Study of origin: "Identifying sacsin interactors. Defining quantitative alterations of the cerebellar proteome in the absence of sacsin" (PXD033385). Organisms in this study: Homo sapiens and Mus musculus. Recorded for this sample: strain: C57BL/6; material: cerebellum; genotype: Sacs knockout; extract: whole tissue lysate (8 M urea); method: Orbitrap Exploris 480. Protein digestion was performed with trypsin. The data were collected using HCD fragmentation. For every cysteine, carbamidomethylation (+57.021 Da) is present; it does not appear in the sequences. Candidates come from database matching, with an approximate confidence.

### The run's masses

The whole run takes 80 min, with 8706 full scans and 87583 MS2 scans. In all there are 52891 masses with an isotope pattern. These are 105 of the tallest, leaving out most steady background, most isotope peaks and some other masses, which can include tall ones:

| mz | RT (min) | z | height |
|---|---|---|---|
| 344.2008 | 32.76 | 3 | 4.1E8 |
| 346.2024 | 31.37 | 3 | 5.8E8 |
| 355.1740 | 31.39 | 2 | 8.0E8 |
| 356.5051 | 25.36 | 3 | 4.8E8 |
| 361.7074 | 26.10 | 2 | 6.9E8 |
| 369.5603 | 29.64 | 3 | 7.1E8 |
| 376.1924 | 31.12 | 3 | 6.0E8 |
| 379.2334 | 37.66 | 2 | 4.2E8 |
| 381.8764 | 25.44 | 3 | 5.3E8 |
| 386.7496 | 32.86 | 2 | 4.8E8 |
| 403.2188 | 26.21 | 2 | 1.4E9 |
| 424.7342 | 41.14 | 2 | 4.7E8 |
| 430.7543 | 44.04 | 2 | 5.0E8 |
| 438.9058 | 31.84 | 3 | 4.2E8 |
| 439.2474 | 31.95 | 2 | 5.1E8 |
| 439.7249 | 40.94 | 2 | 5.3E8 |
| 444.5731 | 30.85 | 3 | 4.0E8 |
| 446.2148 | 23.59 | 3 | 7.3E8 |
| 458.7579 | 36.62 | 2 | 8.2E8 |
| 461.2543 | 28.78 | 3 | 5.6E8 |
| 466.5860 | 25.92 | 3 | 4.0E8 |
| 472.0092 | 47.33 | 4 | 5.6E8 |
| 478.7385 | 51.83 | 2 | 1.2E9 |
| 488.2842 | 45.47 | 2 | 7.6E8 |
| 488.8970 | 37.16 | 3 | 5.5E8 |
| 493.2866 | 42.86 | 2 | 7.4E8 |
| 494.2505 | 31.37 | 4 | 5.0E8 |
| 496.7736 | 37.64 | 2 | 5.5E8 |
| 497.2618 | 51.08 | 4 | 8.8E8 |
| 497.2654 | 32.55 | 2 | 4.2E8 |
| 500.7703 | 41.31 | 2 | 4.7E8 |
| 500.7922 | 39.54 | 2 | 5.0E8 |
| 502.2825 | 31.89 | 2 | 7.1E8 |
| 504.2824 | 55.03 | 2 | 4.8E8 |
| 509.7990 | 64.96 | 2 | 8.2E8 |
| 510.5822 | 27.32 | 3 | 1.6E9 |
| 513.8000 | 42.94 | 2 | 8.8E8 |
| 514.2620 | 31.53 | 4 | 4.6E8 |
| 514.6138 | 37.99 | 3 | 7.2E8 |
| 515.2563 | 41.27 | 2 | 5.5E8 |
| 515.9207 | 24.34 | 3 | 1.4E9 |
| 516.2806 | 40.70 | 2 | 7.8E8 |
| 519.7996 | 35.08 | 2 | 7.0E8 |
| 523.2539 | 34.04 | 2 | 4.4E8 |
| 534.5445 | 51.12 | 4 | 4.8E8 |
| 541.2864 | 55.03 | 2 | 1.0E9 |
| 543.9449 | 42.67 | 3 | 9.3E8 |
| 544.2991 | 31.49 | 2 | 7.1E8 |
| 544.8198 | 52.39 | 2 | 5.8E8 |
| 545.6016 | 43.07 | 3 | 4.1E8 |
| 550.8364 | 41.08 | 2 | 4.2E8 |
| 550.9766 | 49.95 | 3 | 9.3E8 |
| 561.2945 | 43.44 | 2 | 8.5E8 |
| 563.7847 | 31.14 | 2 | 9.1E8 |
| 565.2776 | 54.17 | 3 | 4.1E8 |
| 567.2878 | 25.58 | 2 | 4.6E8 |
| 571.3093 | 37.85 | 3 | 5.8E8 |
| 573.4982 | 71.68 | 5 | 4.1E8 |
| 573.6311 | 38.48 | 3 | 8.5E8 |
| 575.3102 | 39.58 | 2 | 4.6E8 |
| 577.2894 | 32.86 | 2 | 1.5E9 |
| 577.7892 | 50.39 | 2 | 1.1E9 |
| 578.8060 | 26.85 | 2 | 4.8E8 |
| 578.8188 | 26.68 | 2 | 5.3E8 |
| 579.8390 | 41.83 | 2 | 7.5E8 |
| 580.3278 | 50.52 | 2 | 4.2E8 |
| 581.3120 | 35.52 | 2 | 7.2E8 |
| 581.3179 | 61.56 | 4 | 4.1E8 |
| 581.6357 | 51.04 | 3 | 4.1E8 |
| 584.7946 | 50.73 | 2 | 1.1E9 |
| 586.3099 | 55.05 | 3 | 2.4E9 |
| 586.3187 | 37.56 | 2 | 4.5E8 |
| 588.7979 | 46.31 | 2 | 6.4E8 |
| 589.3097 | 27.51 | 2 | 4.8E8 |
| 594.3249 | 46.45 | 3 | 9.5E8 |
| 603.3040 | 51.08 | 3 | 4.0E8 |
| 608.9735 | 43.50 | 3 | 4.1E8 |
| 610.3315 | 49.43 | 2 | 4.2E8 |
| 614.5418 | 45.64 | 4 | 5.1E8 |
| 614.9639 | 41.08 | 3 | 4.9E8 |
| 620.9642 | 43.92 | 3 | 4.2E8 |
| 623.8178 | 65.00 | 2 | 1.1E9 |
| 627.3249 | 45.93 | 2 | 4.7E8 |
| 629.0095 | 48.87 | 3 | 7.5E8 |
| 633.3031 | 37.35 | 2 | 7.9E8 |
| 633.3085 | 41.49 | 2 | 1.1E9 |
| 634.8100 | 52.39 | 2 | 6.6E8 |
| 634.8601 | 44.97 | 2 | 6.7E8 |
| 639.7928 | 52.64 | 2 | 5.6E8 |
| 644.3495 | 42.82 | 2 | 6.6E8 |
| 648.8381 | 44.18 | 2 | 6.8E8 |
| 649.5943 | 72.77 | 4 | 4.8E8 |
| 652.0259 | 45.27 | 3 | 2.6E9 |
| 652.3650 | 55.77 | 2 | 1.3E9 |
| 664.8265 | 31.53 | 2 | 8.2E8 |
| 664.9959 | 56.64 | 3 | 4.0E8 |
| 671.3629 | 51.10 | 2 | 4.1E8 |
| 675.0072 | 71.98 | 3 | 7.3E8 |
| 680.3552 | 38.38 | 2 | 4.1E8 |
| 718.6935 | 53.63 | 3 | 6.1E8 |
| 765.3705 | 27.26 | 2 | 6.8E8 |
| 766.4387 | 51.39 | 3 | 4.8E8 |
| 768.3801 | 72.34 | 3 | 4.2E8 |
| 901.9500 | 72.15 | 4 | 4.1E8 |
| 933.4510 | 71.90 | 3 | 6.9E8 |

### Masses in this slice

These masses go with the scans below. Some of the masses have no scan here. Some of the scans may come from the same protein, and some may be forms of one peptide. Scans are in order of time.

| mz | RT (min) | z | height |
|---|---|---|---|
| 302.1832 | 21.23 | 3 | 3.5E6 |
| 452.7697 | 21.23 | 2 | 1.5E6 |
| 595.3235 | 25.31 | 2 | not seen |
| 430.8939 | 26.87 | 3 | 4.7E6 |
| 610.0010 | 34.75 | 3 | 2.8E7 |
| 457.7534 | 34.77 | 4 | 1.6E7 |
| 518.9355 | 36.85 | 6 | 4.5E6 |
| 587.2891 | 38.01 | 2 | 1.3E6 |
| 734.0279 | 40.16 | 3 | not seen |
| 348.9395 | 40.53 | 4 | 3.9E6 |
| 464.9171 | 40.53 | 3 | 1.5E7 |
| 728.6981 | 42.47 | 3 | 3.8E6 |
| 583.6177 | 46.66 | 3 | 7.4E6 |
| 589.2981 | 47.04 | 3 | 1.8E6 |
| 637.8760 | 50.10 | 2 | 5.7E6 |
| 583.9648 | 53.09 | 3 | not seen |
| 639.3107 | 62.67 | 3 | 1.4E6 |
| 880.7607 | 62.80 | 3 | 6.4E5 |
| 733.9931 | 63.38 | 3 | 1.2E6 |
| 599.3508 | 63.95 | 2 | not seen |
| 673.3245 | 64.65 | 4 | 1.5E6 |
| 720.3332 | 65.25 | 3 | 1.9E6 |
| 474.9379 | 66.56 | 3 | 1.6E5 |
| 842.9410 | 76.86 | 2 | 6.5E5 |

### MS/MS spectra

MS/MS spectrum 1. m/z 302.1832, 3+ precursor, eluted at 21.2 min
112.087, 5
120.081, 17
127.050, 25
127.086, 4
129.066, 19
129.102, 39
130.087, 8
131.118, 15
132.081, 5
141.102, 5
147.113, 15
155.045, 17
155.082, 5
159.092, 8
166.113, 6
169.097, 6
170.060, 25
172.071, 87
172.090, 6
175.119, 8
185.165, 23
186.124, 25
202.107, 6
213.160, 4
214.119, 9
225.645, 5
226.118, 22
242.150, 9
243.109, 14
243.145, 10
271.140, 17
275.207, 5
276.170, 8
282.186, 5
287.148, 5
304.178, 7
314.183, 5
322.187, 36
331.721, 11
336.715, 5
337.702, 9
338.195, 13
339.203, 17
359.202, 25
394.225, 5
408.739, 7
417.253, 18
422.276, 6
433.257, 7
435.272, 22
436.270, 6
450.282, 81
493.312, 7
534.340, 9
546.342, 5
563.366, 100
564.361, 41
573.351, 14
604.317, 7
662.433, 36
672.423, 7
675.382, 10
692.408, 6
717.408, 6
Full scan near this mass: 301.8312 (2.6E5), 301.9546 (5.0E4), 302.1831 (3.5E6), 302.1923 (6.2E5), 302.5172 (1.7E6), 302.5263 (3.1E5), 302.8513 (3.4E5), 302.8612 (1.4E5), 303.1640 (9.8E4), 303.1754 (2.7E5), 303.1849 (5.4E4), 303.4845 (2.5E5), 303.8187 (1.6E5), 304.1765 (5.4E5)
Best candidate: AGNVIFRK
P(correct): 99%
Ions assigned:
  147.113 y1
  450.282 y3
  225.645 y3^2
  563.366 y4
  282.186 y4^2
  662.433 y5
  331.721 y5^2
  417.253 y7^2
  129.066 b2
  243.109 b3
  129.102 y1-18
  130.087 y1-17
  433.257 y3-17
  546.342 y4-17
  408.739 y7-17^2
  271.140 GNV internal
  112.087 imm R-17
  120.081 imm F

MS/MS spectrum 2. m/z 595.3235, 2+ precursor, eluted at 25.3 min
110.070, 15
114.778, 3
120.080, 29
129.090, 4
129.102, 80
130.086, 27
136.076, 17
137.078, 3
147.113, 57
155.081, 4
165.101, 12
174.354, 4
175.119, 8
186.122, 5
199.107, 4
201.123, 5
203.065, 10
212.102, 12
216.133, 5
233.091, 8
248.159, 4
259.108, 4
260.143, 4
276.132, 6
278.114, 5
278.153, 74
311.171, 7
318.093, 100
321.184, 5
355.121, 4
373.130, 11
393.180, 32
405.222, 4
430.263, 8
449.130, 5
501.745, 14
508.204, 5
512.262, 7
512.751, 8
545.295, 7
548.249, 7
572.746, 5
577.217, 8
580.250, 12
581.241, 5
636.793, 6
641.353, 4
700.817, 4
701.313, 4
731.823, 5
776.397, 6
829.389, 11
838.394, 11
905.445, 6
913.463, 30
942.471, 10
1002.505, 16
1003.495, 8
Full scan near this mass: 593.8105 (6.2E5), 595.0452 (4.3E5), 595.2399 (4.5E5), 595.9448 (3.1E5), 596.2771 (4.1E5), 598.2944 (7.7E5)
Best candidate: none found

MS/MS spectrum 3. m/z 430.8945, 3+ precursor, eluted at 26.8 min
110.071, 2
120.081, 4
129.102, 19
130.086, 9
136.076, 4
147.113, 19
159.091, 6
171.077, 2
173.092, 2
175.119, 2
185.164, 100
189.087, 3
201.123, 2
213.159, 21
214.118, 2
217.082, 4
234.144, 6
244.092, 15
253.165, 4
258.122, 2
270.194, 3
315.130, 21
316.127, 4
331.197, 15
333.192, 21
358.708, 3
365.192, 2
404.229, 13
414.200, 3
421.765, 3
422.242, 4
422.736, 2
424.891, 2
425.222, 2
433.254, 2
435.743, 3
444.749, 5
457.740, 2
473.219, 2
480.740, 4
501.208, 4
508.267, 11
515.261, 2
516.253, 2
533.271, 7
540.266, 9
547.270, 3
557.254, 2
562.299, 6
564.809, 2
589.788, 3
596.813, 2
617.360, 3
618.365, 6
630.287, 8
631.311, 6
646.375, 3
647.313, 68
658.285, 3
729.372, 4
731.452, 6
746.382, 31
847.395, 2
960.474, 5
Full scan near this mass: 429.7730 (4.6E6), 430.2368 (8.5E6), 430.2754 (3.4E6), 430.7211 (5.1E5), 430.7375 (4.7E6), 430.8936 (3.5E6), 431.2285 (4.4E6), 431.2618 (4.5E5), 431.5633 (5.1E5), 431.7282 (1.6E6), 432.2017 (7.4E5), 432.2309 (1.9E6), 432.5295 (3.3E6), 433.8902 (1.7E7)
Best candidate: IRYES(-h2o)LTDPSK
P(correct): 85%
Other candidates: another sequence or form - 15%
Ions assigned:
  147.113 y1
  234.144 y2
  331.197 y3
  547.270 y5
  729.372 y7
  365.192 y7^2
  270.194 b2
  433.254 b3
  562.299 b4
  631.311 b5
  960.474 b8
  480.740 b8^2
  129.102 y1-18
  130.086 y1-17
  253.165 b2-17
  424.891 prec-18^3
  425.222 prec-17^3
  136.076 imm Y

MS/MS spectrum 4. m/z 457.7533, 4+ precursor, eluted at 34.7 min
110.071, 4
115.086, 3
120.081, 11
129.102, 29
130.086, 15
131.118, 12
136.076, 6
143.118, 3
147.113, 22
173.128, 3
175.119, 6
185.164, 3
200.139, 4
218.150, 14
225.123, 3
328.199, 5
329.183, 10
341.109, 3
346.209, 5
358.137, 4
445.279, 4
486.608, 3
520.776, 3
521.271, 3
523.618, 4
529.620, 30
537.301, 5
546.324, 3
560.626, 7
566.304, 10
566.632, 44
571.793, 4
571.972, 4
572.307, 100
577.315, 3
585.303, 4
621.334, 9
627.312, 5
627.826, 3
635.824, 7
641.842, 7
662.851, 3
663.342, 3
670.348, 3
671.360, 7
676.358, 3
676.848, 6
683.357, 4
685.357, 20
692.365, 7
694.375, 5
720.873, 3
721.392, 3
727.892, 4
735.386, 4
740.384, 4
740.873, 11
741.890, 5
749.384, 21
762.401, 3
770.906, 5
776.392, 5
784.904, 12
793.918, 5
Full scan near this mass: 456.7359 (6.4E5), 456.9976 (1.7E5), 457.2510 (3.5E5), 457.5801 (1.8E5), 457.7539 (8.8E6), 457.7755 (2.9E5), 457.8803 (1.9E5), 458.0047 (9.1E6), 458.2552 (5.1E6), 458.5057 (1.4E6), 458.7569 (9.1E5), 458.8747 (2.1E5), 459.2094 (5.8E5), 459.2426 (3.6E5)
Best candidate: LQERLDRLEETVQAK
P(correct): 99%
Ions assigned:
  147.113 y1
  218.150 y2
  346.209 y3
  445.279 y4
  546.324 y5
  537.301 y9^2
  486.608 y12^3
  529.620 y13^3
  572.307 y14^3
  577.315 b9^2
  641.842 b10^2
  692.365 b11^2
  129.102 y1-18
  130.086 y1-17
  200.139 y2-18
  328.199 y3-18
  329.183 y3-17
  225.123 b2-17
  683.357 b11-18^2

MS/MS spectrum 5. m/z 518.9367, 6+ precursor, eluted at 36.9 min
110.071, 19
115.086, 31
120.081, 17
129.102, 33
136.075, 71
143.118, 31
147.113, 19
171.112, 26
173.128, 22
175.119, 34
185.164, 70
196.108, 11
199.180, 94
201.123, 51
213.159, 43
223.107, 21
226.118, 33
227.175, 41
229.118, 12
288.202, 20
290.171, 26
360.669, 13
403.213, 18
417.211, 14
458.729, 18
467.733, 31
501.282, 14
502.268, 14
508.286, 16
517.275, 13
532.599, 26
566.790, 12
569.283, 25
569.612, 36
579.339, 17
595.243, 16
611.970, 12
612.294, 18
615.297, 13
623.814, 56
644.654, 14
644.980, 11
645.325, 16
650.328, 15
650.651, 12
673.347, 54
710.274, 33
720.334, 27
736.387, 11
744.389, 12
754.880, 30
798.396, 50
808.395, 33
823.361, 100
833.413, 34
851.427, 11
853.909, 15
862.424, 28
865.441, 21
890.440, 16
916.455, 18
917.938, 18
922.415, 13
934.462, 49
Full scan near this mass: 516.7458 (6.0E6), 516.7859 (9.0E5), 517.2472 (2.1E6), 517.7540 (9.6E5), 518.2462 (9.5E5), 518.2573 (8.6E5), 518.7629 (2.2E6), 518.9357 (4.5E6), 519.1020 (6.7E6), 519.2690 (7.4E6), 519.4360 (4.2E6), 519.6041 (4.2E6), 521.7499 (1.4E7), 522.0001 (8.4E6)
Best candidate: ILPSYRDTITPQQSYVNMERHPAHVR
P(correct): 90%
Ions assigned:
  175.119 y1
  579.339 y5
  290.171 y5^2
  566.790 y9^2
  623.814 y10^2
  673.347 y11^2
  754.880 y12^2
  798.396 y13^2
  532.599 y13^3
  862.424 y14^2
  650.328 y16^3
  227.175 b2
  615.297 y10-17^2
  853.909 y14-17^2
  917.938 y15-17^2
  199.180 a2
  720.334 PSYRDT internal
  110.071 imm H
  136.075 imm Y

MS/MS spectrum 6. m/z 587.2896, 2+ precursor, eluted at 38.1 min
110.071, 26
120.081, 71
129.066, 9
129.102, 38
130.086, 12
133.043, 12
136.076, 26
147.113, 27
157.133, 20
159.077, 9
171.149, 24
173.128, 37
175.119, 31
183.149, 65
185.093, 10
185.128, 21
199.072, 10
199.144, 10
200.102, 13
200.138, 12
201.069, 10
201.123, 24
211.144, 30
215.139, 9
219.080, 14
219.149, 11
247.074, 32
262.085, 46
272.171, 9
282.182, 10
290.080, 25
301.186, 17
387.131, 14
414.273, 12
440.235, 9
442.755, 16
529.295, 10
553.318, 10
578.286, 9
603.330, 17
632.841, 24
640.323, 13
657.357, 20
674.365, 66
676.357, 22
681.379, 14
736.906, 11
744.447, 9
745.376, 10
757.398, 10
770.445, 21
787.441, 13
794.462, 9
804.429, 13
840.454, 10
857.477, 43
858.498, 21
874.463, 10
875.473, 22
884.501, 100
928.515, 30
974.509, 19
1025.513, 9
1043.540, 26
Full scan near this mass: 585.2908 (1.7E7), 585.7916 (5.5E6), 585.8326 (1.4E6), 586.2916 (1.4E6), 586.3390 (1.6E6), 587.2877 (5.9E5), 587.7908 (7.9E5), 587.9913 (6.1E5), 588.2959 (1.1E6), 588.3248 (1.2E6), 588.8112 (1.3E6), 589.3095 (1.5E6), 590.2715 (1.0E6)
Best candidate: CEPIAMTVPR
P(correct): 99%
Ions assigned:
  175.119 y1
  272.171 y2
  603.330 y5
  674.365 y6
  787.441 y7
  884.501 y8
  442.755 y8^2
  290.080 b2
  387.131 b3
  133.043 a1
  262.085 a2
  578.286 prec-18^2
  282.182 PIA internal

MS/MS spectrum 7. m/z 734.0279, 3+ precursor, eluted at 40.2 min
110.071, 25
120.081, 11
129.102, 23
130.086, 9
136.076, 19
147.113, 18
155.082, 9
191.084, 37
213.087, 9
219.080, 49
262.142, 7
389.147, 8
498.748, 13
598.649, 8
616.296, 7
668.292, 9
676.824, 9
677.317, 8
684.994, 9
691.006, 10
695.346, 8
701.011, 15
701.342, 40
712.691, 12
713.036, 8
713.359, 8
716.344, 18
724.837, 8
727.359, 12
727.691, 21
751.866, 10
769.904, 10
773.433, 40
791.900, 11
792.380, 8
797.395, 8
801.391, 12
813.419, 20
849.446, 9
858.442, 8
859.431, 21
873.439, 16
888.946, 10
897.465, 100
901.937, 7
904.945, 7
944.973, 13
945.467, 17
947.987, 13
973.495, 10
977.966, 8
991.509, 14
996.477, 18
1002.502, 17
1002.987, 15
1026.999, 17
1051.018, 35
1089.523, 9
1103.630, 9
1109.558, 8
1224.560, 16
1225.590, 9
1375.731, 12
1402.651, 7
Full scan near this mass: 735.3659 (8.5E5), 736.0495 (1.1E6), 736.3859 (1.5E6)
Best candidate: M(ox)ASTPASYGNTTTKPMGLLSR
P(correct): 90%
Ions assigned:
  773.433 y7
  1103.630 y10
  1375.731 y13
  769.904 y14^2
  813.419 y15^2
  897.465 y17^2
  947.987 y18^2
  991.509 y19^2
  219.080 b2
  888.946 y17-17^2
  155.082 b2-64
  389.147 b4-18
  191.084 a2
  136.076 imm Y

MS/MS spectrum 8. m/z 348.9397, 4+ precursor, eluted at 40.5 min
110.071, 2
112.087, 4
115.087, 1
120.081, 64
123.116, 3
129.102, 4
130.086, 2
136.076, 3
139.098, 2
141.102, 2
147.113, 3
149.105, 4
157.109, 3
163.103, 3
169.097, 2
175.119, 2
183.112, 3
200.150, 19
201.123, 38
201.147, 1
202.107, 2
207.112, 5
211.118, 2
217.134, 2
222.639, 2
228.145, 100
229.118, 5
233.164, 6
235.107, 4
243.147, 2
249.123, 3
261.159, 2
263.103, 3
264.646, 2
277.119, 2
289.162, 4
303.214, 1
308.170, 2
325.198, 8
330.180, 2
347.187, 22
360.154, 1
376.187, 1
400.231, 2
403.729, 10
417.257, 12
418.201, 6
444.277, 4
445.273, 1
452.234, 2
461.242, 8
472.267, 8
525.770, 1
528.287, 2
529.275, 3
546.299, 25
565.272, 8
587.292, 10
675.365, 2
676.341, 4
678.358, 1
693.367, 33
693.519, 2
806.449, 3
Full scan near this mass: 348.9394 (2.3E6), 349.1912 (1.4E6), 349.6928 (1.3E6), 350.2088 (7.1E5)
Best candidate: RAPFDLFENRK
P(correct): 99%
Ions assigned:
  147.113 y1
  303.214 y2
  417.257 y3
  546.299 y4
  693.367 y5
  347.187 y5^2
  806.449 y6
  403.729 y6^2
  461.242 y7^2
  228.145 b2
  325.198 b3
  163.103 b3^2
  472.267 b4
  587.292 b5
  129.102 y1-18
  130.086 y1-17
  400.231 y3-17
  528.287 y4-18
  529.275 y4-17
  264.646 y4-18^2
  676.341 y5-17
  452.234 y7-18^2
  525.770 y8-18^2
  211.118 b2-17
  308.170 b3-17
  200.150 a2
  141.102 AP-28 internal
  169.097 AP internal
  201.123 DL-28 internal
  229.118 DL internal
  233.164 LF-28 internal
  235.107 FD-28 internal
  249.123 FE-28 internal
  261.159 LF internal
  263.103 FD internal
  277.119 FE internal
  360.154 PFD internal
  376.187 FDL internal
  112.087 imm R-17
  120.081 imm F

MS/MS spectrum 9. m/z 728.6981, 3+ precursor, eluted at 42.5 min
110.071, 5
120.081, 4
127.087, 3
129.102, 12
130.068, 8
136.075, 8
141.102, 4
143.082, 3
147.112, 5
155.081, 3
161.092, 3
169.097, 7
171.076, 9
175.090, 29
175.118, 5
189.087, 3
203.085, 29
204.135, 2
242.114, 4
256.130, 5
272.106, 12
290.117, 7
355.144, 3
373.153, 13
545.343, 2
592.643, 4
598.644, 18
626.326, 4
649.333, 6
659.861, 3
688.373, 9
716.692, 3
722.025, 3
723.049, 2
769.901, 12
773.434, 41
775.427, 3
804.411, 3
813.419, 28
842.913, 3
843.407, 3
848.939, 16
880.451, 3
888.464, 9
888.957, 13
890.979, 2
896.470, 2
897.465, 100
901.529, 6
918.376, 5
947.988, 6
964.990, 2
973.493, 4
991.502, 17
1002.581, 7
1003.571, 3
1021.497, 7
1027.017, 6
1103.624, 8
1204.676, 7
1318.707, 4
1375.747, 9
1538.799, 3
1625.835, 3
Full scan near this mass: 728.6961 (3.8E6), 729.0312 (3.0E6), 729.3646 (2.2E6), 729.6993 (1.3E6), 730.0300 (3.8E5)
Relative to scan 7, the neutral mass is about 15.99 Da lighter. The peaks in common include that scan's y7, y10, y13, y14^2, y15^2, y17^2, y18^2 and y19^2. Moved by the same mass: scan 7's b2 to 203.085.
Best candidate: MASTPASYGNTTTKPMGLLSR
P(correct): 99%
Ions assigned:
  175.118 y1
  545.343 y5
  773.434 y7
  901.529 y8
  1002.581 y9
  1103.624 y10
  1204.676 y11
  1318.707 y12
  659.861 y12^2
  1375.747 y13
  688.373 y13^2
  1538.799 y14
  769.901 y14^2
  1625.835 y15
  813.419 y15^2
  848.939 y16^2
  897.465 y17^2
  947.988 y18^2
  991.502 y19^2
  1027.017 y20^2
  203.085 b2
  290.117 b3
  804.411 y15-18^2
  888.464 y17-18^2
  888.957 y17-17^2
  272.106 b3-18
  373.153 b4-18
  175.090 a2
  141.102 PA-28 internal
  161.092 ST-28 internal
  169.097 PA internal
  171.076 ST-18 internal
  189.087 ST internal
  256.130 PAS internal
  136.075 imm Y

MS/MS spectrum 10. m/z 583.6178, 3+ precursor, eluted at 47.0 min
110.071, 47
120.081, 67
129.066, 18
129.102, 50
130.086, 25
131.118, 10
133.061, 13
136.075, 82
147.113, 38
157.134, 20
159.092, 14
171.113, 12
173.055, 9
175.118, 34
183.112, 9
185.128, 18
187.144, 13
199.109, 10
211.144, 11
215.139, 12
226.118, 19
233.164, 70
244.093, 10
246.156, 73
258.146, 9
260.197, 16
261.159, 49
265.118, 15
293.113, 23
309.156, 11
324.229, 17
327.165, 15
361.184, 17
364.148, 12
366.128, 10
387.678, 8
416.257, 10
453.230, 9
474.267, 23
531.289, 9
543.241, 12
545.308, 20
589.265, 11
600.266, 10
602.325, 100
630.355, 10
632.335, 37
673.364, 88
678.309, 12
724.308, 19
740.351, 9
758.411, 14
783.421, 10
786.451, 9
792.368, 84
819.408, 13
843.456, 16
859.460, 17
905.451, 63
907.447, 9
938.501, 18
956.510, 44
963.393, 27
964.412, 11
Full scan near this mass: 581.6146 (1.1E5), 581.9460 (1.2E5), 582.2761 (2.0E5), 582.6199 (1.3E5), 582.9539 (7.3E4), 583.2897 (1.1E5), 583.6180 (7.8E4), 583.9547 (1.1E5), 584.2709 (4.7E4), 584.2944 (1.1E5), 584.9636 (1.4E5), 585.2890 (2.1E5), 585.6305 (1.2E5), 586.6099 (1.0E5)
Best candidate: YEAPQTTDGLAGALDAR
P(correct): 99%
Ions assigned:
  175.118 y1
  246.156 y2
  361.184 y3
  474.267 y4
  545.308 y5
  602.325 y6
  673.364 y7
  786.451 y8
  843.456 y9
  293.113 b2
  364.148 b3
  589.265 b5
  963.393 b9
  265.118 a2
  309.156 PQT-18 internal
  327.165 PQT internal
  543.241 PQTTD internal
  600.266 PQTTDG internal
  136.075 imm Y
Probable co-eluting peptide: IAQSDYIPTQQDVLR, charge 3, m/z 582.97; its peaks: b2 185.128, y5 630.355, b6 678.309, y6 758.411, y7 859.460, y8 956.510

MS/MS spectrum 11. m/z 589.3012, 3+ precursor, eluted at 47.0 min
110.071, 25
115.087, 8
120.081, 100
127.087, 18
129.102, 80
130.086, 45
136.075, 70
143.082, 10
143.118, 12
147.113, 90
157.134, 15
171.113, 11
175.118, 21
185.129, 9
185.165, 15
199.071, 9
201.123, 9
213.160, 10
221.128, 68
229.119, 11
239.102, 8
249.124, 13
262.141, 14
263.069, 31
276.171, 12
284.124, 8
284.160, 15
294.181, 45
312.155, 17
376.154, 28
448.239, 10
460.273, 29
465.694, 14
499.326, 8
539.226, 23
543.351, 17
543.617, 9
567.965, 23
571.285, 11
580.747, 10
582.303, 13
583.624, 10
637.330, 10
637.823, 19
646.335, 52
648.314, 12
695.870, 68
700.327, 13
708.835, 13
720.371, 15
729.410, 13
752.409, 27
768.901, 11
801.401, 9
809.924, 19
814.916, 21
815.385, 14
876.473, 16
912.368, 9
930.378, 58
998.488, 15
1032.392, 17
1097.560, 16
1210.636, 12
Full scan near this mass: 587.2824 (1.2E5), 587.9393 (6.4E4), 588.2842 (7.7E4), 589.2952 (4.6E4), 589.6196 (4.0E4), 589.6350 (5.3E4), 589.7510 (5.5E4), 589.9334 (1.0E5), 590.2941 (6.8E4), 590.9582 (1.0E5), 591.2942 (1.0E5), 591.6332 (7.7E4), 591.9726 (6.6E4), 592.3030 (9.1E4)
Best candidate: M(ox)DLVQEDQRDLIFK
P(correct): 90%
Ions assigned:
  147.113 y1
  294.181 y2
  460.273 y7^2
  582.303 y9^2
  646.335 y10^2
  695.870 y11^2
  752.409 y12^2
  809.924 y13^2
  263.069 b2
  376.154 b3
  129.102 y1-18
  130.086 y1-17
  276.171 y2-18
  637.330 y10-18^2
  637.823 y10-17^2
  199.071 b2-64
  312.155 b3-64
  567.965 prec-64^3
  583.624 prec-17^3
  185.165 LV-28 internal
  201.123 DL-28 internal
  213.160 LV internal
  229.119 DL internal
  120.081 imm F

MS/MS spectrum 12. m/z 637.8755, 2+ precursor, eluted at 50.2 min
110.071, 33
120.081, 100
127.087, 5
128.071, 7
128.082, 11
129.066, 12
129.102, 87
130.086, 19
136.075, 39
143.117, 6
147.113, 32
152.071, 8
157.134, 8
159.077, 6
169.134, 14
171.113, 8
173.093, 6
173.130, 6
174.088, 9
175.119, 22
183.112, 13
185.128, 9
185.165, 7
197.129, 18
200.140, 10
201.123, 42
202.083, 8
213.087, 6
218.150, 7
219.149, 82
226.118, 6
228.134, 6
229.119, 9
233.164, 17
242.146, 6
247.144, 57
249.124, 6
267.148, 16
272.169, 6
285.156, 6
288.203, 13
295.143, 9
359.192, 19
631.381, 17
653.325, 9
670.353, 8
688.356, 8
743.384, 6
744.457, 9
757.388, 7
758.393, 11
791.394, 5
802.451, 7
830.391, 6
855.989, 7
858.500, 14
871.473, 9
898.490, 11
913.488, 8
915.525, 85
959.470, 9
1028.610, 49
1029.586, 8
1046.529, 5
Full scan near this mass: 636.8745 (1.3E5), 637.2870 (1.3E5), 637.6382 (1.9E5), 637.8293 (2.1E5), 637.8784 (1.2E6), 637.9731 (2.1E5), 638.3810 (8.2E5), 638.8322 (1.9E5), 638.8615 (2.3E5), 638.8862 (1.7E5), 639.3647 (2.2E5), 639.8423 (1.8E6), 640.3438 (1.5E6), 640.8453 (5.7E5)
Best candidate: VFIGNLNTAVVK
P(correct): 99%
Ions assigned:
  147.113 y1
  631.381 y6
  744.457 y7
  858.500 y8
  915.525 y9
  1028.610 y10
  247.144 b2
  1029.586 b10
  129.102 y1-18
  130.086 y1-17
  898.490 y9-17
  913.488 b9-17
  219.149 a2
  143.117 IG-28 internal
  171.113 IG internal
  173.093 TA internal
  200.140 NL-28 internal
  228.134 NL internal
  285.156 IGN internal
  120.081 imm F

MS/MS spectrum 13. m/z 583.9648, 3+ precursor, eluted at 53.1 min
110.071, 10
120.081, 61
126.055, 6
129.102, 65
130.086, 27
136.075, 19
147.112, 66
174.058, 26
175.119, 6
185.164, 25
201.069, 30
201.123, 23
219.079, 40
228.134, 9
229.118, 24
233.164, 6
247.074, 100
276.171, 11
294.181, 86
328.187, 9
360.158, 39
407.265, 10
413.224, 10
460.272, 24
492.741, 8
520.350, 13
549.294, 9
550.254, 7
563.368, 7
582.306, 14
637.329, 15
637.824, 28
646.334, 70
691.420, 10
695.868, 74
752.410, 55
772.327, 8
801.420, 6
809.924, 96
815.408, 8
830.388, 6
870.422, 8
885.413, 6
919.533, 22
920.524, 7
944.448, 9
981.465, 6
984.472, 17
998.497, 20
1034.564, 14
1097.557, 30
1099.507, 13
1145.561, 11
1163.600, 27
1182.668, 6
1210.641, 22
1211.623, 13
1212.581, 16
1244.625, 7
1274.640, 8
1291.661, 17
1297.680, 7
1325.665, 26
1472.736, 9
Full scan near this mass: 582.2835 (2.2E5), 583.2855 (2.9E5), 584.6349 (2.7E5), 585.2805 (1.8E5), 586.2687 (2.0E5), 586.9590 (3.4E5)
Relative to scan 11, the neutral mass is about 16.01 Da lighter. Shared peaks include that scan's y1, y2, y7^2, y9^2, y10^2, y11^2, y12^2 and y13^2.
Best candidate: MDLVQEDQRDLIFK
P(correct): 99%
Ions assigned:
  147.112 y1
  294.181 y2
  407.265 y3
  520.350 y4
  919.533 y7
  460.272 y7^2
  1034.564 y8
  1163.600 y9
  582.306 y9^2
  1291.661 y10
  646.334 y10^2
  695.868 y11^2
  752.410 y12^2
  809.924 y13^2
  247.074 b2
  360.158 b3
  129.102 y1-18
  130.086 y1-17
  276.171 y2-18
  1274.640 y10-17
  637.329 y10-18^2
  637.824 y10-17^2
  219.079 a2
  201.123 DL-28 internal
  228.134 VQ internal
  229.118 DL internal
  328.187 DLV internal
  120.081 imm F

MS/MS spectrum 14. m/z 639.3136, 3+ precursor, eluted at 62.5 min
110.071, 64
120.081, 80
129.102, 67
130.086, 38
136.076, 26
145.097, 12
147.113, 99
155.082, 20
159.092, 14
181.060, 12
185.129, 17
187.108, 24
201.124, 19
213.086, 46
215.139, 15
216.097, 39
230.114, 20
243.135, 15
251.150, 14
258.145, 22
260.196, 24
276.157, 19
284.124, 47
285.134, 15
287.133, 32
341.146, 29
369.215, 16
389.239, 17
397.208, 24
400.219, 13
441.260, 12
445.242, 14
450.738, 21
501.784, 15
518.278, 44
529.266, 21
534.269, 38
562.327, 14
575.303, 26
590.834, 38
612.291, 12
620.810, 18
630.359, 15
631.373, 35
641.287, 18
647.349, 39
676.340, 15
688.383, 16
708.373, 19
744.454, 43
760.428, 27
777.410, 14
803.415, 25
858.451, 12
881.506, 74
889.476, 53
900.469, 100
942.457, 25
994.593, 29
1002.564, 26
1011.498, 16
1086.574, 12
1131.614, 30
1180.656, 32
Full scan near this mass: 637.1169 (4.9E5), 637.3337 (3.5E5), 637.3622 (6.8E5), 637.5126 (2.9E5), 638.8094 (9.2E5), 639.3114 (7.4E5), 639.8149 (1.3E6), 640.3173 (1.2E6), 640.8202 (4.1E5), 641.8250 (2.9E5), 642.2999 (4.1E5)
Best candidate: SQALEFPDQPDIAEDLK
P(correct): 99%
Ions assigned:
  147.113 y1
  260.196 y2
  575.303 y5
  688.383 y6
  803.415 y7
  900.469 y8
  450.738 y8^2
  620.810 y11^2
  216.097 b2
  287.133 b3
  400.219 b4
  529.266 b5
  676.340 b6
  129.102 y1-18
  130.086 y1-17
  1011.498 y9-17
  612.291 y11-17^2
  341.146 PDQ internal
  397.208 PDIA internal
  120.081 imm F

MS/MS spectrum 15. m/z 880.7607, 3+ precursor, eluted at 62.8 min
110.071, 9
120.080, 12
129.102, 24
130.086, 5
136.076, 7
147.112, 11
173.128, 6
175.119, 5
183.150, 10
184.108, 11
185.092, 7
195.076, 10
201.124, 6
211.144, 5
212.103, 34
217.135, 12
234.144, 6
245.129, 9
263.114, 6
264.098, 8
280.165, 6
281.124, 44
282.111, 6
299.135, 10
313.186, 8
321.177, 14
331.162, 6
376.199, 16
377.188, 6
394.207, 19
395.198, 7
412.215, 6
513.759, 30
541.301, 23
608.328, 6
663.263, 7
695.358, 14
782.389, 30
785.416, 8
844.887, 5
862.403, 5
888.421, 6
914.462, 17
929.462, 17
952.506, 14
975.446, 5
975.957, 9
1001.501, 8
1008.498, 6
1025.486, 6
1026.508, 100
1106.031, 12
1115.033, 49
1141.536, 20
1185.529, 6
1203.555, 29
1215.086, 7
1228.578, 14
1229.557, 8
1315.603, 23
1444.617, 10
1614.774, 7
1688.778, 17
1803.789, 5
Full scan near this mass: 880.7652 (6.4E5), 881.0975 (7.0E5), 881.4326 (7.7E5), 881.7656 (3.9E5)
Best candidate: NPSLPSKLDPFESSDPFSSSSISSK
P(correct): 99%
Ions assigned:
  147.112 y1
  234.144 y2
  321.177 y3
  608.328 y6
  695.358 y7
  782.389 y8
  929.462 y9
  1026.508 y10
  513.759 y10^2
  1141.536 y11
  1228.578 y12
  1315.603 y13
  1688.778 y16
  844.887 y16^2
  1803.789 y17
  1115.033 y21^2
  1215.086 y23^2
  212.103 b2
  299.135 b3
  412.215 b4
  952.506 b9
  1614.774 b15
  129.102 y1-18
  130.086 y1-17
  1008.498 y10-18
  1106.031 y21-18^2
  195.076 b2-17
  281.124 b3-18
  282.111 b3-17
  394.207 b4-18
  395.198 b4-17
  184.108 a2
  173.128 SL-28 internal
  183.150 LP-28 internal
  185.092 PS internal
  201.124 SL internal
  211.144 LP internal
  217.135 PF-28 internal
  245.129 PF internal
  313.186 PSK internal
  541.301 PSKLD internal
  663.263 PFESSD internal
  120.080 imm F

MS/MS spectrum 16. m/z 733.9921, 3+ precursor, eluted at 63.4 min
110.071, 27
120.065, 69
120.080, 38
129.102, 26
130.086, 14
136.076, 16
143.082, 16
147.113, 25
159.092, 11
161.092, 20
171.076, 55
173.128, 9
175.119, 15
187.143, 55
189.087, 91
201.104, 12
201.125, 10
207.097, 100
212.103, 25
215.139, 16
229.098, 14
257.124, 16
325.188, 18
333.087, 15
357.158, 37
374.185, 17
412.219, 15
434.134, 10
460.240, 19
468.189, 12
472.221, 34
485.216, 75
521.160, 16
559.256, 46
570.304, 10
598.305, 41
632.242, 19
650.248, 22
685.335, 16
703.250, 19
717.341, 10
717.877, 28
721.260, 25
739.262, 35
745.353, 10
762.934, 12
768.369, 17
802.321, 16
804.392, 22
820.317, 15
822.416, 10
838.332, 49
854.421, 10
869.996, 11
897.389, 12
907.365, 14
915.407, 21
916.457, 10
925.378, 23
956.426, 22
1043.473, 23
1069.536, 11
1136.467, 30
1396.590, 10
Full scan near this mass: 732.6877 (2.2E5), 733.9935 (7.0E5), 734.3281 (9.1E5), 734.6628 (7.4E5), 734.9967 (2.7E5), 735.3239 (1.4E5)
Best candidate: STGCDFAVSPNLM(ox)PMQQIST
P(correct): 90%
Ions assigned:
  120.065 y1
  207.097 y2
  804.392 y7
  189.087 b2
  521.160 b5
  739.262 b7
  838.332 b8
  925.378 b9
  1136.467 b11
  1396.590 b13
  171.076 b2-18
  721.260 b7-18
  820.317 b8-18
  907.365 b9-18
  161.092 a2
  325.188 PNL internal
  333.087 GCD internal
  357.158 PMQ internal
  412.219 SPNL internal
  434.134 TGCD internal
  472.221 PNLM(ox) internal
  485.216 PMQQ internal
  598.305 PMQQI internal
  685.335 PMQQIS internal
  120.080 imm F

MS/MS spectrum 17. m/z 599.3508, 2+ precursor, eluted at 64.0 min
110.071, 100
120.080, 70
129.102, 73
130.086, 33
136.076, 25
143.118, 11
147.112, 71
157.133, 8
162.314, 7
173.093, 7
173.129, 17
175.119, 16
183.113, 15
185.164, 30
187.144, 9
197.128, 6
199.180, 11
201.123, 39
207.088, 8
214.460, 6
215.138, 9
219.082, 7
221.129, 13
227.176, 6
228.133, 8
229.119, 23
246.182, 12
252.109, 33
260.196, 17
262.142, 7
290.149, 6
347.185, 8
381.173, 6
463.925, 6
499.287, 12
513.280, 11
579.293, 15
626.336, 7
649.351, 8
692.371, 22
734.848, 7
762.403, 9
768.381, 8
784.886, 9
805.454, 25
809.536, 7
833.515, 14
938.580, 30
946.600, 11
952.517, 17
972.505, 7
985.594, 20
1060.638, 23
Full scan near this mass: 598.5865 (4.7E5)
Best candidate: HNIVDILFVK
P(correct): 99%
Ions assigned:
  147.112 y1
  246.182 y2
  833.515 y7
  946.600 y8
  1060.638 y9
  252.109 b2
  579.293 b5
  290.149 b5^2
  692.371 b6
  805.454 b7
  952.517 b8
  129.102 y1-18
  130.086 y1-17
  347.185 b3-18
  199.180 IL-28 internal
  201.123 DI-28 internal
  227.176 IL internal
  228.133 NI internal
  229.119 DI internal
  110.071 imm H
  120.080 imm F

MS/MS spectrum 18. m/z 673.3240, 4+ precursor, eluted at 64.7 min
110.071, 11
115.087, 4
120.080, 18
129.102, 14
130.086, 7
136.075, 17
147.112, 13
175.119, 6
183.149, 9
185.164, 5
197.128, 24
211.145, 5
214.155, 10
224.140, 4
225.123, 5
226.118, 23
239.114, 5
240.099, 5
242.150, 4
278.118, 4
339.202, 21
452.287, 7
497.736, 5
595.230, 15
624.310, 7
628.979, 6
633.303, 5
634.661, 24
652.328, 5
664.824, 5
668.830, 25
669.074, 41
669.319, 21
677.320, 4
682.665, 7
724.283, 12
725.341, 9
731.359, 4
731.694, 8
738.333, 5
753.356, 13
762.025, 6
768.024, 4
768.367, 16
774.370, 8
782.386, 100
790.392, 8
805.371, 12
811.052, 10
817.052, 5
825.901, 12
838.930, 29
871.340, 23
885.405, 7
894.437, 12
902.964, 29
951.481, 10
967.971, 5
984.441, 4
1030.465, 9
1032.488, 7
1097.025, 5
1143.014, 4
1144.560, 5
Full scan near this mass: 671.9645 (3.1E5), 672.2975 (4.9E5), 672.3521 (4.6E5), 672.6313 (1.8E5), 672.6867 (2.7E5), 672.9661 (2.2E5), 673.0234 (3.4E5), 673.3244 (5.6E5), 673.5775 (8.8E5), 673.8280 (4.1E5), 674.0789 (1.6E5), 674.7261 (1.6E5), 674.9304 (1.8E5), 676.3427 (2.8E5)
Best candidate: QLEQEQFHAFEEMIQRQELEK
P(correct): 90%
Ions assigned:
  147.112 y1
  652.328 y10^2
  790.392 y12^2
  825.901 y13^2
  894.437 y14^2
  967.971 y15^2
  731.359 y17^3
  817.052 y19^3
  242.150 b2
  768.024 b18^3
  129.102 y1-18
  130.086 y1-17
  224.140 b2-18
  225.123 b2-17
  738.333 b6-18
  885.405 b7-18
  1143.014 b18-17^2
  214.155 a2
  668.830 prec-18^4
  669.074 prec-17^4
  110.071 imm H
  120.080 imm F
  669.319 prec-17^4+i
  731.694 y17^3+i

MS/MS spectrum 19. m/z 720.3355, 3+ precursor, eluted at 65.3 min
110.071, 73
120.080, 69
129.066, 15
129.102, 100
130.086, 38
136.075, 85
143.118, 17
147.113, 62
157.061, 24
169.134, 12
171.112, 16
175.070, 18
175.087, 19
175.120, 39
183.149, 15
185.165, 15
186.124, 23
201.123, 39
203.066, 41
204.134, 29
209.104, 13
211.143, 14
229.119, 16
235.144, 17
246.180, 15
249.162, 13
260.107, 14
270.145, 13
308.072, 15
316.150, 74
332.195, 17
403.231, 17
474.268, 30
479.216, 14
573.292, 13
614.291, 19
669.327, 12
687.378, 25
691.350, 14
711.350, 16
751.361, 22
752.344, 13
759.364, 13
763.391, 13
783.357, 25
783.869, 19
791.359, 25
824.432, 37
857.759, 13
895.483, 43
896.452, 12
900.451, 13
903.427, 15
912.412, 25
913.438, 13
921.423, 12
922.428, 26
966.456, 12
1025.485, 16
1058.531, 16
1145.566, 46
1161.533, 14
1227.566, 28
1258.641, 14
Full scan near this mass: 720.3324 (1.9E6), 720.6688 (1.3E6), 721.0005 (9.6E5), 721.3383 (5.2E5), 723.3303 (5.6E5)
Best candidate: SDIYVCM(diox)ISYAHNVAAQGK
P(correct): 90%
Ions assigned:
  147.113 y1
  204.134 y2
  332.195 y3
  403.231 y4
  474.268 y5
  687.378 y7
  824.432 y8
  895.483 y9
  1058.531 y10
  1145.566 y11
  573.292 y11^2
  1258.641 y12
  711.350 y13^2
  791.359 y14^2
  922.428 y16^2
  203.066 b2
  316.150 b3
  479.216 b4
  129.102 y1-18
  130.086 y1-17
  186.124 y2-18
  913.438 y16-18^2
  175.070 a2
  143.118 VA-28 internal
  171.112 VA internal
  201.123 IS internal
  209.104 AH internal
  229.119 DI internal
  260.107 VC internal
  110.071 imm H
  136.075 imm Y

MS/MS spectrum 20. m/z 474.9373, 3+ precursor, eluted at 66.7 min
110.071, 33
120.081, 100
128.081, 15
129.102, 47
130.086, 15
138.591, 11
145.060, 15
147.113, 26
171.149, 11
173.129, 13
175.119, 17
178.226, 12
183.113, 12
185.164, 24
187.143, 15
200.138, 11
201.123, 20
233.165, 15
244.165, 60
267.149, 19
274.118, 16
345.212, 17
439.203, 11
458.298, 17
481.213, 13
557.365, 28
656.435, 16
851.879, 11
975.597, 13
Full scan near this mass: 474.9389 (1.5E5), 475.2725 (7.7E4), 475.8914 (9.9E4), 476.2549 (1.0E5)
Best candidate: GSFFISQVVLTPK
P(correct): 99%
Ions assigned:
  147.113 y1
  244.165 y2
  345.212 y3
  458.298 y4
  557.365 y5
  656.435 y6
  145.060 b2
  439.203 b4
  129.102 y1-18
  130.086 y1-17
  274.118 b3-18
  173.129 IS-28 internal
  183.113 IS-18 internal
  201.123 IS internal
  120.081 imm F

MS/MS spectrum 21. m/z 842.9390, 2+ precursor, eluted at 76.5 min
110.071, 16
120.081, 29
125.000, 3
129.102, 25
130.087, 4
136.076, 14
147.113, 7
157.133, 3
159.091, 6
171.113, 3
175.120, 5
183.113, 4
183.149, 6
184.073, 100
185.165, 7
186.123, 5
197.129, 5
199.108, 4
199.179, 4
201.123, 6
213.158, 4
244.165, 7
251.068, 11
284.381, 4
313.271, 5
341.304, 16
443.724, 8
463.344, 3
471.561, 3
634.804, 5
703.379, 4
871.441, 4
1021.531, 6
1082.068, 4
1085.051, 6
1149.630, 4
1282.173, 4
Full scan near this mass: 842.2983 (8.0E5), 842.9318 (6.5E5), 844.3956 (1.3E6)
Best candidate: no peptide assigned

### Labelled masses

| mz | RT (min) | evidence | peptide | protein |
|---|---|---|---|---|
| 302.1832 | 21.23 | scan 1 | AGNVIFRK | Oxct1 |
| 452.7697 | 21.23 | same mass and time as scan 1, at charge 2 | AGNVIFRK | Oxct1 |
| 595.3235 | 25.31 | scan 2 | unknown | - |
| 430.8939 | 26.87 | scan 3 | IRYES(-h2o)LTDPSK | Hsp90aa1 (or a close relative) |
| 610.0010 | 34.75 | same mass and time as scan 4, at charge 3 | LQERLDRLEETVQAK | Coro1a |
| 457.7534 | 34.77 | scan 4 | LQERLDRLEETVQAK | Coro1a |
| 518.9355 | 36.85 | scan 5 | ILPSYRDTITPQQSYVNMERHPAHVR | Pals2 |
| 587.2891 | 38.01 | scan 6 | CEPIAMTVPR | Coro1a |
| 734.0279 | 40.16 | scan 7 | M(ox)ASTPASYGNTTTKPMGLLSR | Scfd1 |
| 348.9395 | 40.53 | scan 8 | RAPFDLFENRK | Hsp90aa1 |
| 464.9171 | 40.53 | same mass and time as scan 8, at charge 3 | RAPFDLFENRK | Hsp90aa1 |
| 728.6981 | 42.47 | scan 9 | MASTPASYGNTTTKPMGLLSR | Scfd1 |
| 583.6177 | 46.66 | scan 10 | YEAPQTTDGLAGALDAR | Tom1 |
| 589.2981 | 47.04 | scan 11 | M(ox)DLVQEDQRDLIFK | Rraga (or a close relative) |
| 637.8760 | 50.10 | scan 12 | VFIGNLNTAVVK | Raly |
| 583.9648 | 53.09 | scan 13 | MDLVQEDQRDLIFK | Rraga (or a close relative) |
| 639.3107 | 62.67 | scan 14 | SQALEFPDQPDIAEDLK | Camkk2 |
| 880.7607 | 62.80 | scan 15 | NPSLPSKLDPFESSDPFSSSSISSK | Eps15l1 |
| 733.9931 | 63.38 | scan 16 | STGCDFAVSPNLM(ox)PMQQIST | Oxct1 |
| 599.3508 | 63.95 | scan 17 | HNIVDILFVK | Cnnm1 |
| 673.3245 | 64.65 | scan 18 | QLEQEQFHAFEEMIQRQELEK | Stambp |
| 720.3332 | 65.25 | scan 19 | SDIYVCM(diox)ISYAHNVAAQGK | Gdi1 |
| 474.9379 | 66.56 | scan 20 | GSFFISQVVLTPK | Plcxd3 |
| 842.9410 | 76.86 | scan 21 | unknown | - |

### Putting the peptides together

- Scans 1 and 16: 2 peptides of Succinyl-CoA:3-ketoacid coenzyme A transferase 1, mitochondrial (Oxct1, Q9D0K2). These scans cover residues 218-225 and 501-520 of its 520 residues.
- Scans 3 and 8: 2 peptides of Heat shock protein HSP 90-alpha (Hsp90aa1, P07901). These scans cover residues 59-69 and 347-357 of its 733 residues. 1 of the peptides could also come from a close relative.
- Scans 4 and 6: 2 peptides of Coronin-1A (Coro1a, O89053). These scans cover residues 345-354 and 447-461 of its 461 residues.